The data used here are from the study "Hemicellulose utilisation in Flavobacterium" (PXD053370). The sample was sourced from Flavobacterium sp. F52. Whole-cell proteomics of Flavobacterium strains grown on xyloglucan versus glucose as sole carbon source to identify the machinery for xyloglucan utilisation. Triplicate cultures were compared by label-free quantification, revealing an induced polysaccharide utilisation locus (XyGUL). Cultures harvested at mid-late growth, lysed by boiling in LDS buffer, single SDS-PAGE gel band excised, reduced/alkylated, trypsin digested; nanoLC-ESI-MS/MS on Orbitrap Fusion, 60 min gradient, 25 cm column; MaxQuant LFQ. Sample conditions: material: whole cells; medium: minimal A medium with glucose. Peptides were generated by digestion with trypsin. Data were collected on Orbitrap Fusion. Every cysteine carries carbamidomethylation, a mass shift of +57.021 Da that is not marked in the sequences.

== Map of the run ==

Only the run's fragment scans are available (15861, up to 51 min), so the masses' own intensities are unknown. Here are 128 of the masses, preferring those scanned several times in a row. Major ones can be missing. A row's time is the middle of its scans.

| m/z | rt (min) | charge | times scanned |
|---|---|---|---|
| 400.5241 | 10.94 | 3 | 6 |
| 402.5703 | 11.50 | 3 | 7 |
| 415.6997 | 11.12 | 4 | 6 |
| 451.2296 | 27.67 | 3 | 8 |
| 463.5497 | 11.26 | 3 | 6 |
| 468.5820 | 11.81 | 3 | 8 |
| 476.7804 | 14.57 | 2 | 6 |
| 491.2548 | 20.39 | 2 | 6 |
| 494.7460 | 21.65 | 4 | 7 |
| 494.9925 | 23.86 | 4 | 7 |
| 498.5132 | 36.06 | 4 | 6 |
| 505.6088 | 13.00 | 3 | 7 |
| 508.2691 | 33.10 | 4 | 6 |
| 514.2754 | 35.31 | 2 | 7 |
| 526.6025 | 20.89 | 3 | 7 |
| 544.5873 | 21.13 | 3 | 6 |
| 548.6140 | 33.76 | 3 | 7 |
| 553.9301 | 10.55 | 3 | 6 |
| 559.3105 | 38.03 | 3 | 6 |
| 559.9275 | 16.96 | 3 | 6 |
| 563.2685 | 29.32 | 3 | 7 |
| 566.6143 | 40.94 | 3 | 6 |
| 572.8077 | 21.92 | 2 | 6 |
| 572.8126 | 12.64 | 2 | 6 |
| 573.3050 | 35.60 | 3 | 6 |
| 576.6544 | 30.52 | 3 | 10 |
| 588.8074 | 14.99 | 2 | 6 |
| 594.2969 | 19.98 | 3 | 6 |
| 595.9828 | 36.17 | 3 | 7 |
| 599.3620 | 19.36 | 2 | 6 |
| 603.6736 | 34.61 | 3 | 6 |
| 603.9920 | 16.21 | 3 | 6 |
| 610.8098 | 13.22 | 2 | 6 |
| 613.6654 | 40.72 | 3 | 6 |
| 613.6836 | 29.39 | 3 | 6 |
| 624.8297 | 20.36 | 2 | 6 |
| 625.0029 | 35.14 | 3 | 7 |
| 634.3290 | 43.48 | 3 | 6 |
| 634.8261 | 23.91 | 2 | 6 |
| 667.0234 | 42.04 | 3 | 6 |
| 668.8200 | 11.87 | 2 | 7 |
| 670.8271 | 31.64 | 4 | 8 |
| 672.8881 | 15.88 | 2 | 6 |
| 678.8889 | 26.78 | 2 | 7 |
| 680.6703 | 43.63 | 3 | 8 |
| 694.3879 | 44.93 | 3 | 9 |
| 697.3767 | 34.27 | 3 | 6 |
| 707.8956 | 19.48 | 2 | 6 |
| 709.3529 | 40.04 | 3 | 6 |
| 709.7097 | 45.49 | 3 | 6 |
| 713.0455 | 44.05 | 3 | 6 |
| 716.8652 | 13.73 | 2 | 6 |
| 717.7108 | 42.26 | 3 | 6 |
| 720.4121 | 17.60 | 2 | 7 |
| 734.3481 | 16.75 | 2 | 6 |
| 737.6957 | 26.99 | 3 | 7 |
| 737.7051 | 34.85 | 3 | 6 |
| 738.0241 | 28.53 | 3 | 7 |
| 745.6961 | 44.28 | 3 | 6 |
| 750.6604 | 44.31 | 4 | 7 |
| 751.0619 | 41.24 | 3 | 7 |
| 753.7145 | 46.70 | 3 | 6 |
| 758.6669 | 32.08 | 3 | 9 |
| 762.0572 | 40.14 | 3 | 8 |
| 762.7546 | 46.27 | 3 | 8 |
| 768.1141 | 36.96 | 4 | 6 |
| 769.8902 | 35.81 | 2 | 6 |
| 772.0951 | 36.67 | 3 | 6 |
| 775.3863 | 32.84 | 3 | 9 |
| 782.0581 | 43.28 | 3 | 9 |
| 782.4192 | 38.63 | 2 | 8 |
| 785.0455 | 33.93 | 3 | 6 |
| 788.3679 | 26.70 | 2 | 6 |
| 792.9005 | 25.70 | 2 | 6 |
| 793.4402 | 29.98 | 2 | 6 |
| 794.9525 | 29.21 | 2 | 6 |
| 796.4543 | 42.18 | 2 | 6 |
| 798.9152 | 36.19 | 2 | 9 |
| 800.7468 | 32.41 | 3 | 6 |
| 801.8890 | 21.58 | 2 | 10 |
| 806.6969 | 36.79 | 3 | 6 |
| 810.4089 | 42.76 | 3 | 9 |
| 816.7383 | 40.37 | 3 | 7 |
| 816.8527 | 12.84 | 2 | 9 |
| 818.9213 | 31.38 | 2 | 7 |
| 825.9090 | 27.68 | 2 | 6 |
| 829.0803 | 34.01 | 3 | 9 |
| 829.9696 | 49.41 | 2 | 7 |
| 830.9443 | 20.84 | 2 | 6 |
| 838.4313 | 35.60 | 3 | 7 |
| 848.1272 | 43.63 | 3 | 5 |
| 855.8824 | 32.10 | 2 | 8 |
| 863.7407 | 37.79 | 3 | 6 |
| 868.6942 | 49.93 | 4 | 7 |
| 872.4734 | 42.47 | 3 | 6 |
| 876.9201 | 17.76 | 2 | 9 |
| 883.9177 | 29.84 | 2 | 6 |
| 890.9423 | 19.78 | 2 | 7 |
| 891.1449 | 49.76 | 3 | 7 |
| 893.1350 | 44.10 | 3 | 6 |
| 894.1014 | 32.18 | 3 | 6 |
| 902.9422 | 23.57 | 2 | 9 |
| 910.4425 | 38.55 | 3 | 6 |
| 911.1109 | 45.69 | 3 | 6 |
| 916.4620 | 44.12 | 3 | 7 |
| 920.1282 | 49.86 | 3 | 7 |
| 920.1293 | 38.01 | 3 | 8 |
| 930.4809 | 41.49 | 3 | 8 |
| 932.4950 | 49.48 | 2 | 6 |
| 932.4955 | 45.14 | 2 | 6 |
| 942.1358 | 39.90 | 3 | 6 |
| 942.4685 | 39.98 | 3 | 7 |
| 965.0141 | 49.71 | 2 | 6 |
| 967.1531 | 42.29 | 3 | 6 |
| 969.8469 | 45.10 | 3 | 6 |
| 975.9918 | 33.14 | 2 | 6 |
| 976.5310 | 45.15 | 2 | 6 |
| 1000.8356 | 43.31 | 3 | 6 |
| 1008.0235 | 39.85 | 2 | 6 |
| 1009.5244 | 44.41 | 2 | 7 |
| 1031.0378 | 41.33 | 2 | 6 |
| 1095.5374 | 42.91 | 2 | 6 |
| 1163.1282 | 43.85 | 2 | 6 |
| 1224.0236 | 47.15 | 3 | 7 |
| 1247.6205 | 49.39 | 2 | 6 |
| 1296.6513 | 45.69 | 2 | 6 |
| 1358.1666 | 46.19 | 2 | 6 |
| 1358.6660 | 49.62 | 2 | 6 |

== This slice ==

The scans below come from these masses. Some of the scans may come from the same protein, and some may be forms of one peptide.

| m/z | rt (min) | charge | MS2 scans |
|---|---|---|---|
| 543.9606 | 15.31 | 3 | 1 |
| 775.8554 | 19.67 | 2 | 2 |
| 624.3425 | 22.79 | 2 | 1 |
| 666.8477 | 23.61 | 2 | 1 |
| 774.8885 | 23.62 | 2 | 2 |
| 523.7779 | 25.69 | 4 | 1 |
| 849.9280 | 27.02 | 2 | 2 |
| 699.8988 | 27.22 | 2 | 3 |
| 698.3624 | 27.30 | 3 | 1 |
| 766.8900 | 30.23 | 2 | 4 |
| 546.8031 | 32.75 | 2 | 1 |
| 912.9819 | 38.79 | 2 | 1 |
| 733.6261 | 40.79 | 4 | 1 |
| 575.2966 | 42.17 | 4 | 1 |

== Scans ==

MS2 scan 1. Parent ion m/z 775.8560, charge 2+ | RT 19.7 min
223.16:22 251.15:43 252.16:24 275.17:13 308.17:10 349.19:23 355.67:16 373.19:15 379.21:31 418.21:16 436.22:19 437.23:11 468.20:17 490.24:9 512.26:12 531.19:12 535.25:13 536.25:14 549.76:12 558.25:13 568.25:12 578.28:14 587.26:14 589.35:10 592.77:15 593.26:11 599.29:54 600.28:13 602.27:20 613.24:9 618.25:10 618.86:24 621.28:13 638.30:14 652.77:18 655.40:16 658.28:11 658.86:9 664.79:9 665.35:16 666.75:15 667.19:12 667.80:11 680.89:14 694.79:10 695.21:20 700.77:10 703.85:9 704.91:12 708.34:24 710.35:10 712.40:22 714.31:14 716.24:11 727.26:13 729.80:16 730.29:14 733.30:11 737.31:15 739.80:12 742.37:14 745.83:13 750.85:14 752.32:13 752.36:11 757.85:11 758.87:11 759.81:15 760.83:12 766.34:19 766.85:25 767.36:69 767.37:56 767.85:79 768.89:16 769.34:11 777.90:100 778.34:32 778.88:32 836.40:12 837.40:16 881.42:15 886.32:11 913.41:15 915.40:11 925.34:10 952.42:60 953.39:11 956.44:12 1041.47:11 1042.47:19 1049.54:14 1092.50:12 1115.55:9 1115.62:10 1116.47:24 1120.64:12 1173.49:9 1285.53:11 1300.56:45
Peak labels: b2 251.15 | b3 308.17 | int LGAM 373.19 | b4 379.21 | y4-H2O 418.21 | y4 436.22 | b9-NH3++ 468.20 | b10++ 558.25 | y5 599.29 | b6-NH3 621.28 | b6 638.30 | b12-H2O++ 658.28 | y6 714.31 | parent-H2O++ 766.85 | b8 837.40 | y8 913.41 | b9 952.42 | y9 1041.47 | y12 1300.56
Best candidate: HLGAMQAQDYAM(+15.99)AK (0.99)

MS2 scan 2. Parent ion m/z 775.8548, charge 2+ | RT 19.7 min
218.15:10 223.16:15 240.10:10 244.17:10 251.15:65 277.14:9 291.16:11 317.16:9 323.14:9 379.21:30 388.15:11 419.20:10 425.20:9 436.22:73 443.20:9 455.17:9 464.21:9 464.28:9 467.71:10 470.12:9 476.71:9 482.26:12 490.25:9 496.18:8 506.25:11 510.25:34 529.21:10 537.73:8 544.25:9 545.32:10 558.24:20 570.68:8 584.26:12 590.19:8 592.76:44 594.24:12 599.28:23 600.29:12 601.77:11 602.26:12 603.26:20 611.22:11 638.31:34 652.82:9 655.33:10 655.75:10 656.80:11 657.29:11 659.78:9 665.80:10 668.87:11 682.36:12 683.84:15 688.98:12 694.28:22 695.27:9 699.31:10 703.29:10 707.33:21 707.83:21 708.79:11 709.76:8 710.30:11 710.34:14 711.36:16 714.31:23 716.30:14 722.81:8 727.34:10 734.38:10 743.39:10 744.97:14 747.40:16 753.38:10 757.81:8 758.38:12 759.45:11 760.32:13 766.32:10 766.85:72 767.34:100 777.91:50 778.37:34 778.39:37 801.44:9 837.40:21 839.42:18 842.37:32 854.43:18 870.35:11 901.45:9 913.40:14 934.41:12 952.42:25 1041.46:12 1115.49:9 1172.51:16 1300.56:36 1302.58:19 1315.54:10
Same precursor as scan 1 and at about the same time. The peaks in common include scan 1's b9, b10++, y4, y5, y6, y8, y9 and y12.
Peak labels: y2 218.15 | a2 223.16 | b2 251.15 | b4 379.21 | b8++ 419.20 | y4 436.22 | b9-H2O++ 467.71 | a5 482.26 | b5 510.25 | b10++ 558.24 | y5 599.28 | b6 638.31 | b13-NH3++ 694.28 | y13++ 707.33 | y13++ M+1 707.83 | y6 714.31 | parent-H2O++ 766.85 | parent-NH3++ 767.34 | y7-CH4SO 778.37 | b8 837.40 | y7 842.37 | y8 913.40 | b9-H2O 934.41 | b9 952.42 | y9 1041.46 | b10 1115.49 | y10 1172.51 | y12 1300.56 | b12-H2O 1315.54
Best candidate: HLGAMQAQDYAM(+15.99)AK (0.99)

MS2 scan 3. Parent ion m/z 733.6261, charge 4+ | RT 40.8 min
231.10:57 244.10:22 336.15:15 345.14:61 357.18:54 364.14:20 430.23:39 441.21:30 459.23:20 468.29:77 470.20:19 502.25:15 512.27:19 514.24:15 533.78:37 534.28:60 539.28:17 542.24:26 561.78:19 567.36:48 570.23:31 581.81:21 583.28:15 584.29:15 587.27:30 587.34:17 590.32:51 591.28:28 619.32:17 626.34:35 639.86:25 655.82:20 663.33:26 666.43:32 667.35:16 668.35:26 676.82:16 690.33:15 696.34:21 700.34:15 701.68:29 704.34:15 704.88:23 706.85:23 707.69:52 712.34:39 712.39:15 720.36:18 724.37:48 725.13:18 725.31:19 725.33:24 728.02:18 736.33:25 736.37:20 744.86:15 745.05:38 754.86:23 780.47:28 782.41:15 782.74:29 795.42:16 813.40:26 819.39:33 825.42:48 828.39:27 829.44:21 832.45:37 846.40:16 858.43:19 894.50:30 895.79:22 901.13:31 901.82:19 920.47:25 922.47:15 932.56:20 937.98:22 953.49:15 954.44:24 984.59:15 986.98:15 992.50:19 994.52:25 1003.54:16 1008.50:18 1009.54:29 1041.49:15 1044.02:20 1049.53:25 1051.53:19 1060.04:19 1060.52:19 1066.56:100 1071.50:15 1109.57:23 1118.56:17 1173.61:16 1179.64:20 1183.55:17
Peak labels: b2 231.10 | b3 345.14 | int ENI 357.18 | y4 468.29 | y10++ 533.78 | y5 567.36 | b5-NH3 570.23 | y11-NH3++ 581.81 | b5 587.27 | y11++ 590.32 | y12++ 639.86 | b11++ 655.82 | y18+++ 663.33 | y6 666.43 | b6 700.34 | y7 780.47 | y21+++ 782.41 | y21+++ M+1 782.74 | b7-H2O 795.42 | y22+++ 825.42 | y8 894.50 | y24+++ 901.13 | y9-NH3 992.50 | y18++ 994.52 | y9 1009.54 | b9-NH3 1041.49 | y10-NH3 1049.53 | y19-NH3++ 1051.53 | y19++ 1060.04 | y10 1066.56 | y11 1179.64
Best candidate: TENIEILMNHDTLEVLGDNNVVHAIK (0.99)

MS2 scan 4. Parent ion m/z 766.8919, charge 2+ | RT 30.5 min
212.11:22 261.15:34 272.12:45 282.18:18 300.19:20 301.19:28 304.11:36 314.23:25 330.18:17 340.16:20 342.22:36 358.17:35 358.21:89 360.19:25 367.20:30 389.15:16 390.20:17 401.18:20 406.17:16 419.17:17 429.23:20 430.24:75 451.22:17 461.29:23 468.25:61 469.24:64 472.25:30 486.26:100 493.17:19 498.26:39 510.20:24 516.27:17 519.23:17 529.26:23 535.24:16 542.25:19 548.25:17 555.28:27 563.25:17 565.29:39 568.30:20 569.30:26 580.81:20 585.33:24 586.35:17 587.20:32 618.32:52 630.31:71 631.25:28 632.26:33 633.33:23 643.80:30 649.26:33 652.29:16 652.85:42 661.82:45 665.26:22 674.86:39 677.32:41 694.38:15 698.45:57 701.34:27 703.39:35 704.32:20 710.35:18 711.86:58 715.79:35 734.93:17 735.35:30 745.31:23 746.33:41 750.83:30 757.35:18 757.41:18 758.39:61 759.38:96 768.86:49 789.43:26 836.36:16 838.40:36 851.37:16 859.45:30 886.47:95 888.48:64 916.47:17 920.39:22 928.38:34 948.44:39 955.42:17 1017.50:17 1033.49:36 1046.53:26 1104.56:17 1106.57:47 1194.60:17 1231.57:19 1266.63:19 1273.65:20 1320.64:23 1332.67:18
Peak labels: y2 261.15 | b3-H2O 282.18 | b3 300.19 | int SES 304.11 | int QPN 340.16 | y3 358.21 | b4 429.23 | y4-NH3 469.24 | y4 486.26 | b5-H2O 498.26 | b5 516.27 | y5-NH3 568.30 | y5 585.33 | y12-NH3++ 652.29 | y13-H2O++ 701.34 | b7 704.32 | y13++ 710.35 | parent-NH3++ 758.39 | y8 886.47 | b9 948.44 | y9 1017.50 | y10 1104.56 | y12 1320.64
Best candidate: LVSESMGMIVQPNK (0.99)

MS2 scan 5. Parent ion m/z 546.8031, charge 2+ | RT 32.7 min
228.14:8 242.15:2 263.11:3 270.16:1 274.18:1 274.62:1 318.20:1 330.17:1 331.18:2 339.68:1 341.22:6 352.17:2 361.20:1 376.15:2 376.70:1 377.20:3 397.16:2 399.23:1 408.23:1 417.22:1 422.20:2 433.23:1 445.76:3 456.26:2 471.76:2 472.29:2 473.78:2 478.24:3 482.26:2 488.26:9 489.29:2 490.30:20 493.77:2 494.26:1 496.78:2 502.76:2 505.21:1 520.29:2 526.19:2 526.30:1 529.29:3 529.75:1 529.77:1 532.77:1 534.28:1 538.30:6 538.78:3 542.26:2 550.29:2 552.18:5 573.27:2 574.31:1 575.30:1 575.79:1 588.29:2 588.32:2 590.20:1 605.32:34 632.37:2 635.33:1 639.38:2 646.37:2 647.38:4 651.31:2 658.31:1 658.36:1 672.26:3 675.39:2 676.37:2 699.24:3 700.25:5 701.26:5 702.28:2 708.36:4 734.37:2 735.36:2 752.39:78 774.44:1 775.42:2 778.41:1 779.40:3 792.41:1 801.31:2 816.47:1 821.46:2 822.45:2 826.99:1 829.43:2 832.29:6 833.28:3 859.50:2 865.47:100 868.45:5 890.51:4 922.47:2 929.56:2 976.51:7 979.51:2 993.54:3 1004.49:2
Peak labels: b2 228.14 | b3 341.22 | y4-H2O 472.29 | y8-H2O++ 488.26 | y4 490.30 | parent-NH3++ 538.30 | y5-NH3 588.29 | y5 605.32 | y6-H2O 734.37 | y6-NH3 735.36 | y6 752.39 | y7 865.47 | y8-NH3 976.51 | y8 993.54
Best candidate: VQIFDTTLR (0.99)

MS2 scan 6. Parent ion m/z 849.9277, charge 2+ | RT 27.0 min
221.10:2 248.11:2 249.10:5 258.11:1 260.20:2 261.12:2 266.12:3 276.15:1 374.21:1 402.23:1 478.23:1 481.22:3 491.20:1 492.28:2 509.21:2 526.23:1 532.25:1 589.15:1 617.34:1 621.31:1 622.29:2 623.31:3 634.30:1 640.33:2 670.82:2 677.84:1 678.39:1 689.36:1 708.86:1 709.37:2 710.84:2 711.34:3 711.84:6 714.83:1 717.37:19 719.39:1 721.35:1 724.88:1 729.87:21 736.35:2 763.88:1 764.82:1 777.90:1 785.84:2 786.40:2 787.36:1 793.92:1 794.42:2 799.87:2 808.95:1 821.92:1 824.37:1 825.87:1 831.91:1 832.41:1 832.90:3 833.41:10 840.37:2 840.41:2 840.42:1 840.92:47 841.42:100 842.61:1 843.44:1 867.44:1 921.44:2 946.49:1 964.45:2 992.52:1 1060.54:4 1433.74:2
Peak labels: b2-H2O 248.11 | b2-NH3 249.10 | int PY 261.12 | b2 266.12 | b4-NH3 509.21 | b4 526.23 | y5 617.34 | b5-H2O 621.31 | b5-NH3 622.29 | y12-NH3++ 708.86 | y12++ 717.37 | b6-NH3 736.35 | y7 833.41 | parent-H2O++ 840.92 | parent-NH3++ 841.42 | y8 946.49 | b8-NH3 964.45 | y9 1060.54 | y12 1433.74
Best candidate: QHPYLNLDTNINTR (0.90)

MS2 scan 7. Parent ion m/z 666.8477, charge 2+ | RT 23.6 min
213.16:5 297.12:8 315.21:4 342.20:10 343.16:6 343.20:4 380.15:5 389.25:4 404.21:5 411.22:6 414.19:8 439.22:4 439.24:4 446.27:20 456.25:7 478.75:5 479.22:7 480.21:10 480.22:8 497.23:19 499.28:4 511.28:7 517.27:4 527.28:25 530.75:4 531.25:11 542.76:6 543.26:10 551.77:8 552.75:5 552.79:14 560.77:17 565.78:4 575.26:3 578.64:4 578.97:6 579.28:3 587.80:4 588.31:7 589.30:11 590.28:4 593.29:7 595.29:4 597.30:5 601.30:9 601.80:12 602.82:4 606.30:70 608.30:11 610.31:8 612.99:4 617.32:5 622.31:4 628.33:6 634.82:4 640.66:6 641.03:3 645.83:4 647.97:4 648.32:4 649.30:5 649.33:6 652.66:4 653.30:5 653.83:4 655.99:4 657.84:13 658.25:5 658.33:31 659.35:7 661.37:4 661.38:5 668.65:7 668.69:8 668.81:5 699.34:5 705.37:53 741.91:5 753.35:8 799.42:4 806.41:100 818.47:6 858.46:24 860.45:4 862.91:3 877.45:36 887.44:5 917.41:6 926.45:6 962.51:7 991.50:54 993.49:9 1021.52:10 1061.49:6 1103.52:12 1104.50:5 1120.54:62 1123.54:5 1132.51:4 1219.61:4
Peak labels: b2 213.16 | b3 342.20 | int VEN 343.16 | y3 389.25 | b4-NH3 439.22 | y8++ 439.24 | y4 446.27 | b4 456.25 | b5 527.28 | y10-H2O++ 551.77 | y10++ 560.77 | y11-H2O++ 601.30 | y11-NH3++ 601.80 | y5 606.30 | y11++ 610.31 | b6 628.33 | parent-H2O++ 657.84 | parent-NH3++ 658.33 | y6 705.37 | y7 806.41 | y8 877.45 | b8 887.44 | b9-H2O 926.45 | y9 991.50 | y10-NH3 1103.52 | y10 1120.54 | y11 1219.61
Best candidate: IVENATVCGLTR (0.99)

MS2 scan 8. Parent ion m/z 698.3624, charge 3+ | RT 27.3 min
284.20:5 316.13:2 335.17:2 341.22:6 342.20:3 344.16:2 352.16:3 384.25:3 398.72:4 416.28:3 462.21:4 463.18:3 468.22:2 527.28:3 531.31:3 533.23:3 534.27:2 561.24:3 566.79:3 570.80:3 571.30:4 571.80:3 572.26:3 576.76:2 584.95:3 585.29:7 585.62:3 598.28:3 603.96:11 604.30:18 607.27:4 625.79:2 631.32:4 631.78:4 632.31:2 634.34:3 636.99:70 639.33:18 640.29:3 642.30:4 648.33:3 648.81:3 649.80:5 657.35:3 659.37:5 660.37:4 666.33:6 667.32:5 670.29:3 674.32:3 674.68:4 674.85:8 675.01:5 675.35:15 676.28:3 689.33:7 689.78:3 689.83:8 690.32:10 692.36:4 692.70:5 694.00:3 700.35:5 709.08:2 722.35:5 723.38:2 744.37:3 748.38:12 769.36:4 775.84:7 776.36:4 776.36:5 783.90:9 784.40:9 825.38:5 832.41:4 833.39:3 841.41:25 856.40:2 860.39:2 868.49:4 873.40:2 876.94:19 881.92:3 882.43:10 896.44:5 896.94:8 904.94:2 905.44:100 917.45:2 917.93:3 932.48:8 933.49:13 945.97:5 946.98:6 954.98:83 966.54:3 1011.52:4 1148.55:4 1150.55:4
Peak labels: b3 284.20 | b4 341.22 | y7++ 398.72 | y4 416.28 | b6 527.28 | y5 531.31 | y11++ 570.80 | y18+++ 603.96 | y18+++ M+1 604.30 | y19+++ 636.99 | y12++ 639.33 | y6 659.37 | y13-NH3++ 666.33 | y20+++ 674.68 | y13++ 674.85 | y20+++ M+1 675.01 | parent-H2O+++ 692.36 | parent-NH3+++ 692.70 | y14++ 748.38 | y15++ 783.90 | y15++ M+1 784.40 | y16-H2O++ 832.41 | y16++ 841.41 | y17++ 876.94 | y18-H2O++ 896.44 | y18-NH3++ 896.94 | y18++ 905.44 | b19++ 917.45 | y19-H2O++ 945.97 | y19++ 954.98 | y9 966.54 | y20++ 1011.52
Best candidate: AIVGAN(+0.98)AFAHSSGIHQDGVIK (0.98)

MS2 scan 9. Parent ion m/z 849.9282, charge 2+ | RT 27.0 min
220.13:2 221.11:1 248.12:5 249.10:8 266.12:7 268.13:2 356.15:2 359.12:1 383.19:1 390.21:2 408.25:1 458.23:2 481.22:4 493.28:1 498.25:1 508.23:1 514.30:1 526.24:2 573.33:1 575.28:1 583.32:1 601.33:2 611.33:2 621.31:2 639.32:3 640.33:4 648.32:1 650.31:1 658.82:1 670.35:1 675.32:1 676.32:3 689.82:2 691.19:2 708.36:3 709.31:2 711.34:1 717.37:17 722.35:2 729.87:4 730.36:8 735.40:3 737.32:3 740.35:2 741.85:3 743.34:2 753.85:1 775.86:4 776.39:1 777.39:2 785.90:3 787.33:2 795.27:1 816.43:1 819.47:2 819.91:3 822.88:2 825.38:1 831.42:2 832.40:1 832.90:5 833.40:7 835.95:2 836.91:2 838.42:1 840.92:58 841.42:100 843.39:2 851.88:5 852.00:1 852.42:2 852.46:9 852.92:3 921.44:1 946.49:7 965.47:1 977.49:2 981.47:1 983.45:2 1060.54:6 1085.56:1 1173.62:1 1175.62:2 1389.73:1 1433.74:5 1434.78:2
The same precursor as scan 6 and at about the same time. Recurring here: that scan's b2, b4, y7, y8, y9, y12 and y12++.
Peak labels: b2 266.12 | y3 390.21 | a4 498.25 | b4-H2O 508.23 | b4 526.24 | int PYLNL 601.33 | b5-H2O 621.31 | b5 639.32 | y12-H2O++ 708.36 | y12++ 717.37 | y13-NH3++ 777.39 | y13++ 785.90 | y7 833.40 | parent-H2O++ 840.92 | parent-NH3++ 841.42 | y8 946.49 | b8 981.47 | y9 1060.54 | y10 1173.62 | y12 1433.74
Best candidate: QHPYLNLDTNINTR (0.99)

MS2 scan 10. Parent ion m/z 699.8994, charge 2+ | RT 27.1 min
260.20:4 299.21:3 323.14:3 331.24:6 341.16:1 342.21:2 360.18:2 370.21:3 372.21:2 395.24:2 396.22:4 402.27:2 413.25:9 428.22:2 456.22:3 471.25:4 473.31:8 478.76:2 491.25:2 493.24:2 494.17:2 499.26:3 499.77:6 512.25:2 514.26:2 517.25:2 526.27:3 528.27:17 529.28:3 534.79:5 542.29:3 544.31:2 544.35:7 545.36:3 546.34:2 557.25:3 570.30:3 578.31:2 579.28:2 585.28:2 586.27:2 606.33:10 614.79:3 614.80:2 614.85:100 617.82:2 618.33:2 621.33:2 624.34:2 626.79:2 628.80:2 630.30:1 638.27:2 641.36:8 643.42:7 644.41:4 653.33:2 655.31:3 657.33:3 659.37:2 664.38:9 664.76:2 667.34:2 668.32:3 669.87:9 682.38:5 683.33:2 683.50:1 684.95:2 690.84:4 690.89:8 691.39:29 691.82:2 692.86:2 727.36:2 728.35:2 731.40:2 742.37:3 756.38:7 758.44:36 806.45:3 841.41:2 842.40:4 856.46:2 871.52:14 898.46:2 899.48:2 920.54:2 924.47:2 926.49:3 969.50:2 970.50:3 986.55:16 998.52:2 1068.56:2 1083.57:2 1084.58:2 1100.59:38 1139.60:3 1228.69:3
Peak labels: y2 260.20 | b3 299.21 | y3 331.24 | int VKN 342.21 | b4-H2O 395.24 | b4-NH3 396.22 | y4 402.27 | b4 413.25 | y5 473.31 | b10++ 499.26 | b11-NH3++ 526.27 | b5 528.27 | b11++ 534.79 | y11-NH3++ 542.29 | y6 544.35 | b12++ 570.30 | y12-NH3++ 606.33 | y12++ 614.85 | b13-NH3++ 618.33 | b6-NH3 624.34 | b6 641.36 | y7 643.42 | y13++ 664.38 | parent-H2O++ 690.89 | parent-NH3++ 691.39 | b7 756.38 | y8 758.44 | y9 871.52 | b9 926.49 | y10 986.55 | b11 1068.56 | y11-NH3 1083.57 | y11 1100.59 | b12 1139.60 | y12 1228.69
Best candidate: AVKNDIDVAAAALK (0.99)

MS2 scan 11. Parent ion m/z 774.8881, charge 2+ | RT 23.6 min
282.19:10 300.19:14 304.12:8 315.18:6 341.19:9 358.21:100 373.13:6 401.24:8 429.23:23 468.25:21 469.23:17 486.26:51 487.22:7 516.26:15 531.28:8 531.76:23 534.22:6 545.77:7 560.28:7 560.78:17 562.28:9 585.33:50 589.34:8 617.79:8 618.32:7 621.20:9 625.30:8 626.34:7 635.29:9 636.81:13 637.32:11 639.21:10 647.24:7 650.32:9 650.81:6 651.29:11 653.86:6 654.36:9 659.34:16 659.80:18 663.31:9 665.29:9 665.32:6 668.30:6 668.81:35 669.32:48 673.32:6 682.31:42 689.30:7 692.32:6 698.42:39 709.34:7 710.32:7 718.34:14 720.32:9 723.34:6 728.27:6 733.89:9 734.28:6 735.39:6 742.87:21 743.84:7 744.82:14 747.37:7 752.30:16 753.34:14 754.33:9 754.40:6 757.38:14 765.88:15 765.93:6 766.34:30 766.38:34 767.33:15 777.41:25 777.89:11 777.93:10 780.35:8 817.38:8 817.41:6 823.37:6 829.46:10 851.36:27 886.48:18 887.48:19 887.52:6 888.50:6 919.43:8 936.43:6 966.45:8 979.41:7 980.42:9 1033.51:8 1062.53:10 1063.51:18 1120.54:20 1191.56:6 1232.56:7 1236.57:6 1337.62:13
Relative to scan 4, this peptide measures about 15.99 Da heavier. Recurring here: that scan's b3, b4, b5, y3, y4, y5 and y8. Moved by the same mass, divided by the ion's charge: that scan's b7 to 720.32, y10 to 1120.54, y13++ to 718.34.
Peak labels: b3 300.19 | y3-NH3 341.19 | y3 358.21 | a4 401.24 | b4 429.23 | y4-H2O 468.25 | y4-NH3 469.23 | y4 486.26 | b5 516.26 | y10++ 560.78 | y5 585.33 | y11++ 625.30 | y12-H2O++ 659.80 | b6 663.31 | y12++ 668.81 | y12++ M+1 669.32 | a7 692.32 | y6 698.42 | y13-H2O++ 709.34 | y13++ 718.34 | b7 720.32 | parent-H2O++ 765.88 | parent-NH3++ 766.38 | a8 823.37 | y7 829.46 | b8 851.36 | y8 886.48 | y8 M+1 887.48 | y9 1033.51 | b10 1063.51 | y10 1120.54 | b11 1191.56 | y11-NH3 1232.56
Best candidate: LVSESM(+15.99)GMIVQPNK (0.99)

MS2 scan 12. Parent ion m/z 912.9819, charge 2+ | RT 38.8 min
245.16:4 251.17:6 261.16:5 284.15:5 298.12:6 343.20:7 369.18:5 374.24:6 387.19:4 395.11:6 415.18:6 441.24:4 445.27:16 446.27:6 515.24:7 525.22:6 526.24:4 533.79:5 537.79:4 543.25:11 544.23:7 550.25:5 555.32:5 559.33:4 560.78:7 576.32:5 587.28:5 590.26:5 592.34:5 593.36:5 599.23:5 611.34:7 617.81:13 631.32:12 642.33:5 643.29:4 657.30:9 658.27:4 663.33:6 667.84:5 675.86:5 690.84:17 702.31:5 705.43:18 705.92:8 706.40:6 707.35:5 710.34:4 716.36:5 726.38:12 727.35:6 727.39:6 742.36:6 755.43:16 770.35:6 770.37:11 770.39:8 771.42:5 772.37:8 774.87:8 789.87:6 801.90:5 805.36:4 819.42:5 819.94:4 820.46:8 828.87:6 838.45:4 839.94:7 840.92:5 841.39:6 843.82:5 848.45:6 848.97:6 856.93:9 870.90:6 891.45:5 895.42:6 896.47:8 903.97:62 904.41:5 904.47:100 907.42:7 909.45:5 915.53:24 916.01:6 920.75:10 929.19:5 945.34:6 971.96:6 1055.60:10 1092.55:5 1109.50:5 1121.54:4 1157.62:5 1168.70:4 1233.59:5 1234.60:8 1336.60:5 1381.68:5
Peak labels: y2 261.16 | y3 374.24 | a4 387.19 | b4 415.18 | y4 445.27 | b5-H2O 525.22 | b5 543.25 | b10++ 560.78 | y10-NH3++ 576.32 | y5 592.34 | b12++ 690.84 | y6 705.43 | b13++ 726.38 | y13++ 755.43 | b7 770.37 | y14++ 819.94 | b15++ 839.94 | y15++ 848.45 | parent-H2O++ 903.97 | parent-NH3++ 904.47 | b8 907.42 | y9 1055.60 | y10 1168.70
Best candidate: EGEVQNIHNVLFALNK (0.99)

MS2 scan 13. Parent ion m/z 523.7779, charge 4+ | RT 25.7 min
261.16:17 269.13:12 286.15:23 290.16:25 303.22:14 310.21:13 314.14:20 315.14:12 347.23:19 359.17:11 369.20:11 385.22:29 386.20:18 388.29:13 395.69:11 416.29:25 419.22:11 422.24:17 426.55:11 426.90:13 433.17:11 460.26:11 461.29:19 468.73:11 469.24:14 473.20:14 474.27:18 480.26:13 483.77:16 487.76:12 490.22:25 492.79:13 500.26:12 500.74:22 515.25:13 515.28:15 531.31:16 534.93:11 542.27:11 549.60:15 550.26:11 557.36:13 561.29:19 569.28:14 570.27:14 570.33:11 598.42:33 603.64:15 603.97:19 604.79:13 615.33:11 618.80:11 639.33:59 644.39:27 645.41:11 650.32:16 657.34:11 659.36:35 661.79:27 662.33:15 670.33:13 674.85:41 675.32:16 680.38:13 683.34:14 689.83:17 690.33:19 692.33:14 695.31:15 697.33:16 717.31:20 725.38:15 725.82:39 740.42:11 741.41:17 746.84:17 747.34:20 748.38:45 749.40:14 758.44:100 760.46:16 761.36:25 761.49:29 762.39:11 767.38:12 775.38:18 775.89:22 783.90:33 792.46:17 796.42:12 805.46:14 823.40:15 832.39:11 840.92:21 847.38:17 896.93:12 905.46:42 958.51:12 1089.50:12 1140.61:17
Against scan 8, this peptide measures about 0.98 Da lighter. Shared peaks include that scan's y4, y5, y6, y12++, y13++, y14++ and y15++. Moved by the same mass, divided by the ion's charge: scan 8's y16++ to 840.92, y18+++ to 603.64.
Peak labels: y4 416.29 | y12+++ 426.55 | y9++ 483.77 | y5 531.31 | y18+++ 603.64 | y18+++ M+1 603.97 | y12++ 639.33 | y6 659.36 | y13++ 674.85 | y14++ 748.38 | y15-NH3++ 775.38 | y15-NH3++ M+1 775.89 | y15++ 783.90 | y7 796.42 | y16-NH3++ 832.39 | y16++ 840.92 | y11 1140.61
Best candidate: AIVGANAFAHSSGIHQDGVIK (0.99)

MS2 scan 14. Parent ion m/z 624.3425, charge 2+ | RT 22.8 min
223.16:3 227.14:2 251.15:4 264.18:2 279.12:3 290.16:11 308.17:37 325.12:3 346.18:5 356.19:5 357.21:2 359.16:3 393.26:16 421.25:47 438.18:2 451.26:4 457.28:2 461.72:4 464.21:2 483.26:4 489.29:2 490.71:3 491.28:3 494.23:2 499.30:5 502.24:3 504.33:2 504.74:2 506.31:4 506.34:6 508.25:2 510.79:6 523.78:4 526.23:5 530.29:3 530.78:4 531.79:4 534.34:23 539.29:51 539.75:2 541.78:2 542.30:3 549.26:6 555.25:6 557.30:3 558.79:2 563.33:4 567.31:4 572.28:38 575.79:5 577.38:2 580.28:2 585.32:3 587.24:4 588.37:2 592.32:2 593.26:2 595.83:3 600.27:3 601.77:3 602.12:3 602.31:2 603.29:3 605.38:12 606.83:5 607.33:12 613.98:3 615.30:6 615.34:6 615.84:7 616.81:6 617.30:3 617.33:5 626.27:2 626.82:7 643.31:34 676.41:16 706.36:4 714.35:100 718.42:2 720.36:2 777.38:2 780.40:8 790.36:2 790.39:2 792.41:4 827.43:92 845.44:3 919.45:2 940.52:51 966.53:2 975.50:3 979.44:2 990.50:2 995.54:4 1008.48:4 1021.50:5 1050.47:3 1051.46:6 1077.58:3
Peak labels: b3-H2O 290.16 | b3 308.17 | y3 346.18 | a4 393.26 | b4 421.25 | a5 506.34 | y10-H2O++ 530.29 | y10-NH3++ 530.78 | b5 534.34 | y10++ 539.29 | y5-NH3 555.25 | y5 572.28 | a6 577.38 | y11++ 595.83 | b6 605.38 | parent-H2O++ 615.34 | parent-NH3++ 615.84 | y6 643.31 | b7 676.41 | y7 714.35 | y8 827.43 | y9 940.52 | y10 1077.58
Best candidate: GIHLIAAPEGNR (0.99)

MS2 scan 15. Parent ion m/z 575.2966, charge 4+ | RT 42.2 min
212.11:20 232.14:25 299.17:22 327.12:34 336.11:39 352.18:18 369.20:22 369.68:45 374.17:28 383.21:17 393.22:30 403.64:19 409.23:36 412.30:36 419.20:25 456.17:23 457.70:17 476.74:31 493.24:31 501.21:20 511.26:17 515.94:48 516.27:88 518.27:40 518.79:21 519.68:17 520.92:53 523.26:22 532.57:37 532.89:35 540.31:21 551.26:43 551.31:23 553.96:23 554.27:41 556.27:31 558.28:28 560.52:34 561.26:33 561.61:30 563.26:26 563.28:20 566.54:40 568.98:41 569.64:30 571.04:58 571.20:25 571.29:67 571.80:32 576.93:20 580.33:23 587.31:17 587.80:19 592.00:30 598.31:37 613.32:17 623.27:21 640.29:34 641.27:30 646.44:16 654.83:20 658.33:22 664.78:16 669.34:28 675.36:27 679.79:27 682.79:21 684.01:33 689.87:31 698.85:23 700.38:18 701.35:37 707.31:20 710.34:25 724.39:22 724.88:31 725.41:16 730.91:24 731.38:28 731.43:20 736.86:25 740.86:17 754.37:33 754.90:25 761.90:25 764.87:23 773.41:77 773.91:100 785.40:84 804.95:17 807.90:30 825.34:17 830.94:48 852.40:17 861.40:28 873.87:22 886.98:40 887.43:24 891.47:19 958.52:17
Peak labels: y2 232.14 | y3 369.20 | b4 456.17 | y13+++ 515.94 | y13+++ M+1 516.27 | y9++ 518.27 | parent-NH3++++ 571.04 | parent-NH3++++ M+1 571.29 | b6-NH3 623.27 | b6 640.29 | y12++ 724.88 | y13++ 773.41 | y7 785.40
Best candidate: DPENALLPNWLHIPVGYHGR (0.90)

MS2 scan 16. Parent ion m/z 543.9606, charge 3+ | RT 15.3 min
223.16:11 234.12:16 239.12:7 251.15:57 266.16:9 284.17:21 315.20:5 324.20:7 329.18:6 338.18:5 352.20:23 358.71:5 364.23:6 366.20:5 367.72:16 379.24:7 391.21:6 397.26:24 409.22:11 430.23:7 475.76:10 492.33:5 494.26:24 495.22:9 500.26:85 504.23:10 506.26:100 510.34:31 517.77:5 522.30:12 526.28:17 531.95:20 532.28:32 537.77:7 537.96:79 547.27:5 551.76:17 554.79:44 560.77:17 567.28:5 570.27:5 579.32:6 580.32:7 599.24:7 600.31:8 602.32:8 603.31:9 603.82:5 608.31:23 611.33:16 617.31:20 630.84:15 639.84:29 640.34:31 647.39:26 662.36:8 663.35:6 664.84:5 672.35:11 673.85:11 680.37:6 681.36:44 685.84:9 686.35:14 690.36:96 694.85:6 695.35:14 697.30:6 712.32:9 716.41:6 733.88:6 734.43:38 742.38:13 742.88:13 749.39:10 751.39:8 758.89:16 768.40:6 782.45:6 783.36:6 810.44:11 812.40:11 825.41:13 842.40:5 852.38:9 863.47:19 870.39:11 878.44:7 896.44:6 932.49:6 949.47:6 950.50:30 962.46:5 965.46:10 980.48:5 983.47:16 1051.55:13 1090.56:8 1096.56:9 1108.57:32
Peak labels: a2 223.16 | b2 251.15 | y2-H2O 266.16 | y2 284.17 | y5++ 324.20 | int TGIG 329.18 | int SHI 338.18 | b3 352.20 | y6-H2O++ 358.71 | int HIL 364.23 | y6++ 367.72 | y3-H2O 379.24 | b4-H2O 391.21 | y3 397.26 | b4 409.22 | y8++ 475.76 | y4-H2O 492.33 | y14+++ 506.26 | y4 510.34 | b5 522.30 | y9++ 526.28 | parent-H2O+++ 537.96 | b11-H2O++ 551.76 | y10++ 554.79 | b11++ 560.77 | b6 579.32 | y11-H2O++ 602.32 | b12-H2O++ 608.31 | y11++ 611.33 | b12++ 617.31 | y12-H2O++ 630.84 | y12++ 639.84 | y12++ M+1 640.34 | y5 647.39 | b7-H2O 662.36 | b13-H2O++ 664.84 | b13++ 673.85 | b7 680.37 | y13-H2O++ 681.36 | y13++ 690.36 | y6-H2O 716.41 | y6 734.43 | b14++ 742.38 | b14++ M+1 742.88 | b8-H2O 749.39 | y14++ 758.89 | y7 863.47 | b9-H2O 878.44 | b9 896.44 | y8-H2O 932.49 | y8 950.50 | b10-H2O 965.46 | b10 983.47 | y9 1051.55 | y10-H2O 1090.56 | y10 1108.57
Best candidate: IHTGIGTSESHILHK (0.99)

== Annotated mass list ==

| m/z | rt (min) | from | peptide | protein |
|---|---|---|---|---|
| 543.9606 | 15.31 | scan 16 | IHTGIGTSESHILHK | 2-isopropylmalate synthase (A0ABY0LNF0) |
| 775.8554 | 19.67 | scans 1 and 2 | HLGAMQAQDYAM(+15.99)AK | - |
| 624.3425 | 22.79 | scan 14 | GIHLIAAPEGNR | D-isomer specific 2-hydroxyacid dehydrogenase (A0A444VX21) |
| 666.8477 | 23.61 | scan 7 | IVENATVCGLTR | 2-isopropylmalate synthase (A0ABY0LNF0) |
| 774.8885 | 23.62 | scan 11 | LVSESM(+15.99)GMIVQPNK | 2-isopropylmalate synthase (A0ABY0LNF0) |
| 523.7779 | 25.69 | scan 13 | AIVGANAFAHSSGIHQDGVIK | 2-isopropylmalate synthase (A0ABY0LNF0) |
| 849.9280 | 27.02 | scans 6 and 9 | QHPYLNLDTNINTR | 2-isopropylmalate synthase (A0ABY0LNF0) |
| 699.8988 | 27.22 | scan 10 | AVKNDIDVAAAALK | 2-isopropylmalate synthase (A0ABY0LNF0) |
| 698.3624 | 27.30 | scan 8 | AIVGAN(+0.98)AFAHSSGIHQDGVIK | 2-isopropylmalate synthase (A0ABY0LNF0) |
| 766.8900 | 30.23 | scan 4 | LVSESMGMIVQPNK | 2-isopropylmalate synthase (A0ABY0LNF0) |
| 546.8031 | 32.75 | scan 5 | VQIFDTTLR | 2-isopropylmalate synthase (A0ABY0LNF0) |
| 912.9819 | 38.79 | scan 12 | EGEVQNIHNVLFALNK | Cytochrome c-type biogenesis protein CcsB (A0ABY0LMU4) |
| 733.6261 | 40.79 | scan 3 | TENIEILMNHDTLEVLGDNNVVHAIK | - |
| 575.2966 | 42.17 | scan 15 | DPENALLPNWLHIPVGYHGR | fumarylacetoacetase (A0A444VZT2) |

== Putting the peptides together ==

- Scans 4, 5, 6, 7, 8, 9, 10, 11, 13 and 16: 7 peptides of 2-isopropylmalate synthase (SAMN02927916_2037, A0ABY0LNF0, Flavobacterium anhuiense). These scans cover residues 6-14, 65-90, 97-111, 251-264 and 272-306 of its 391 residues.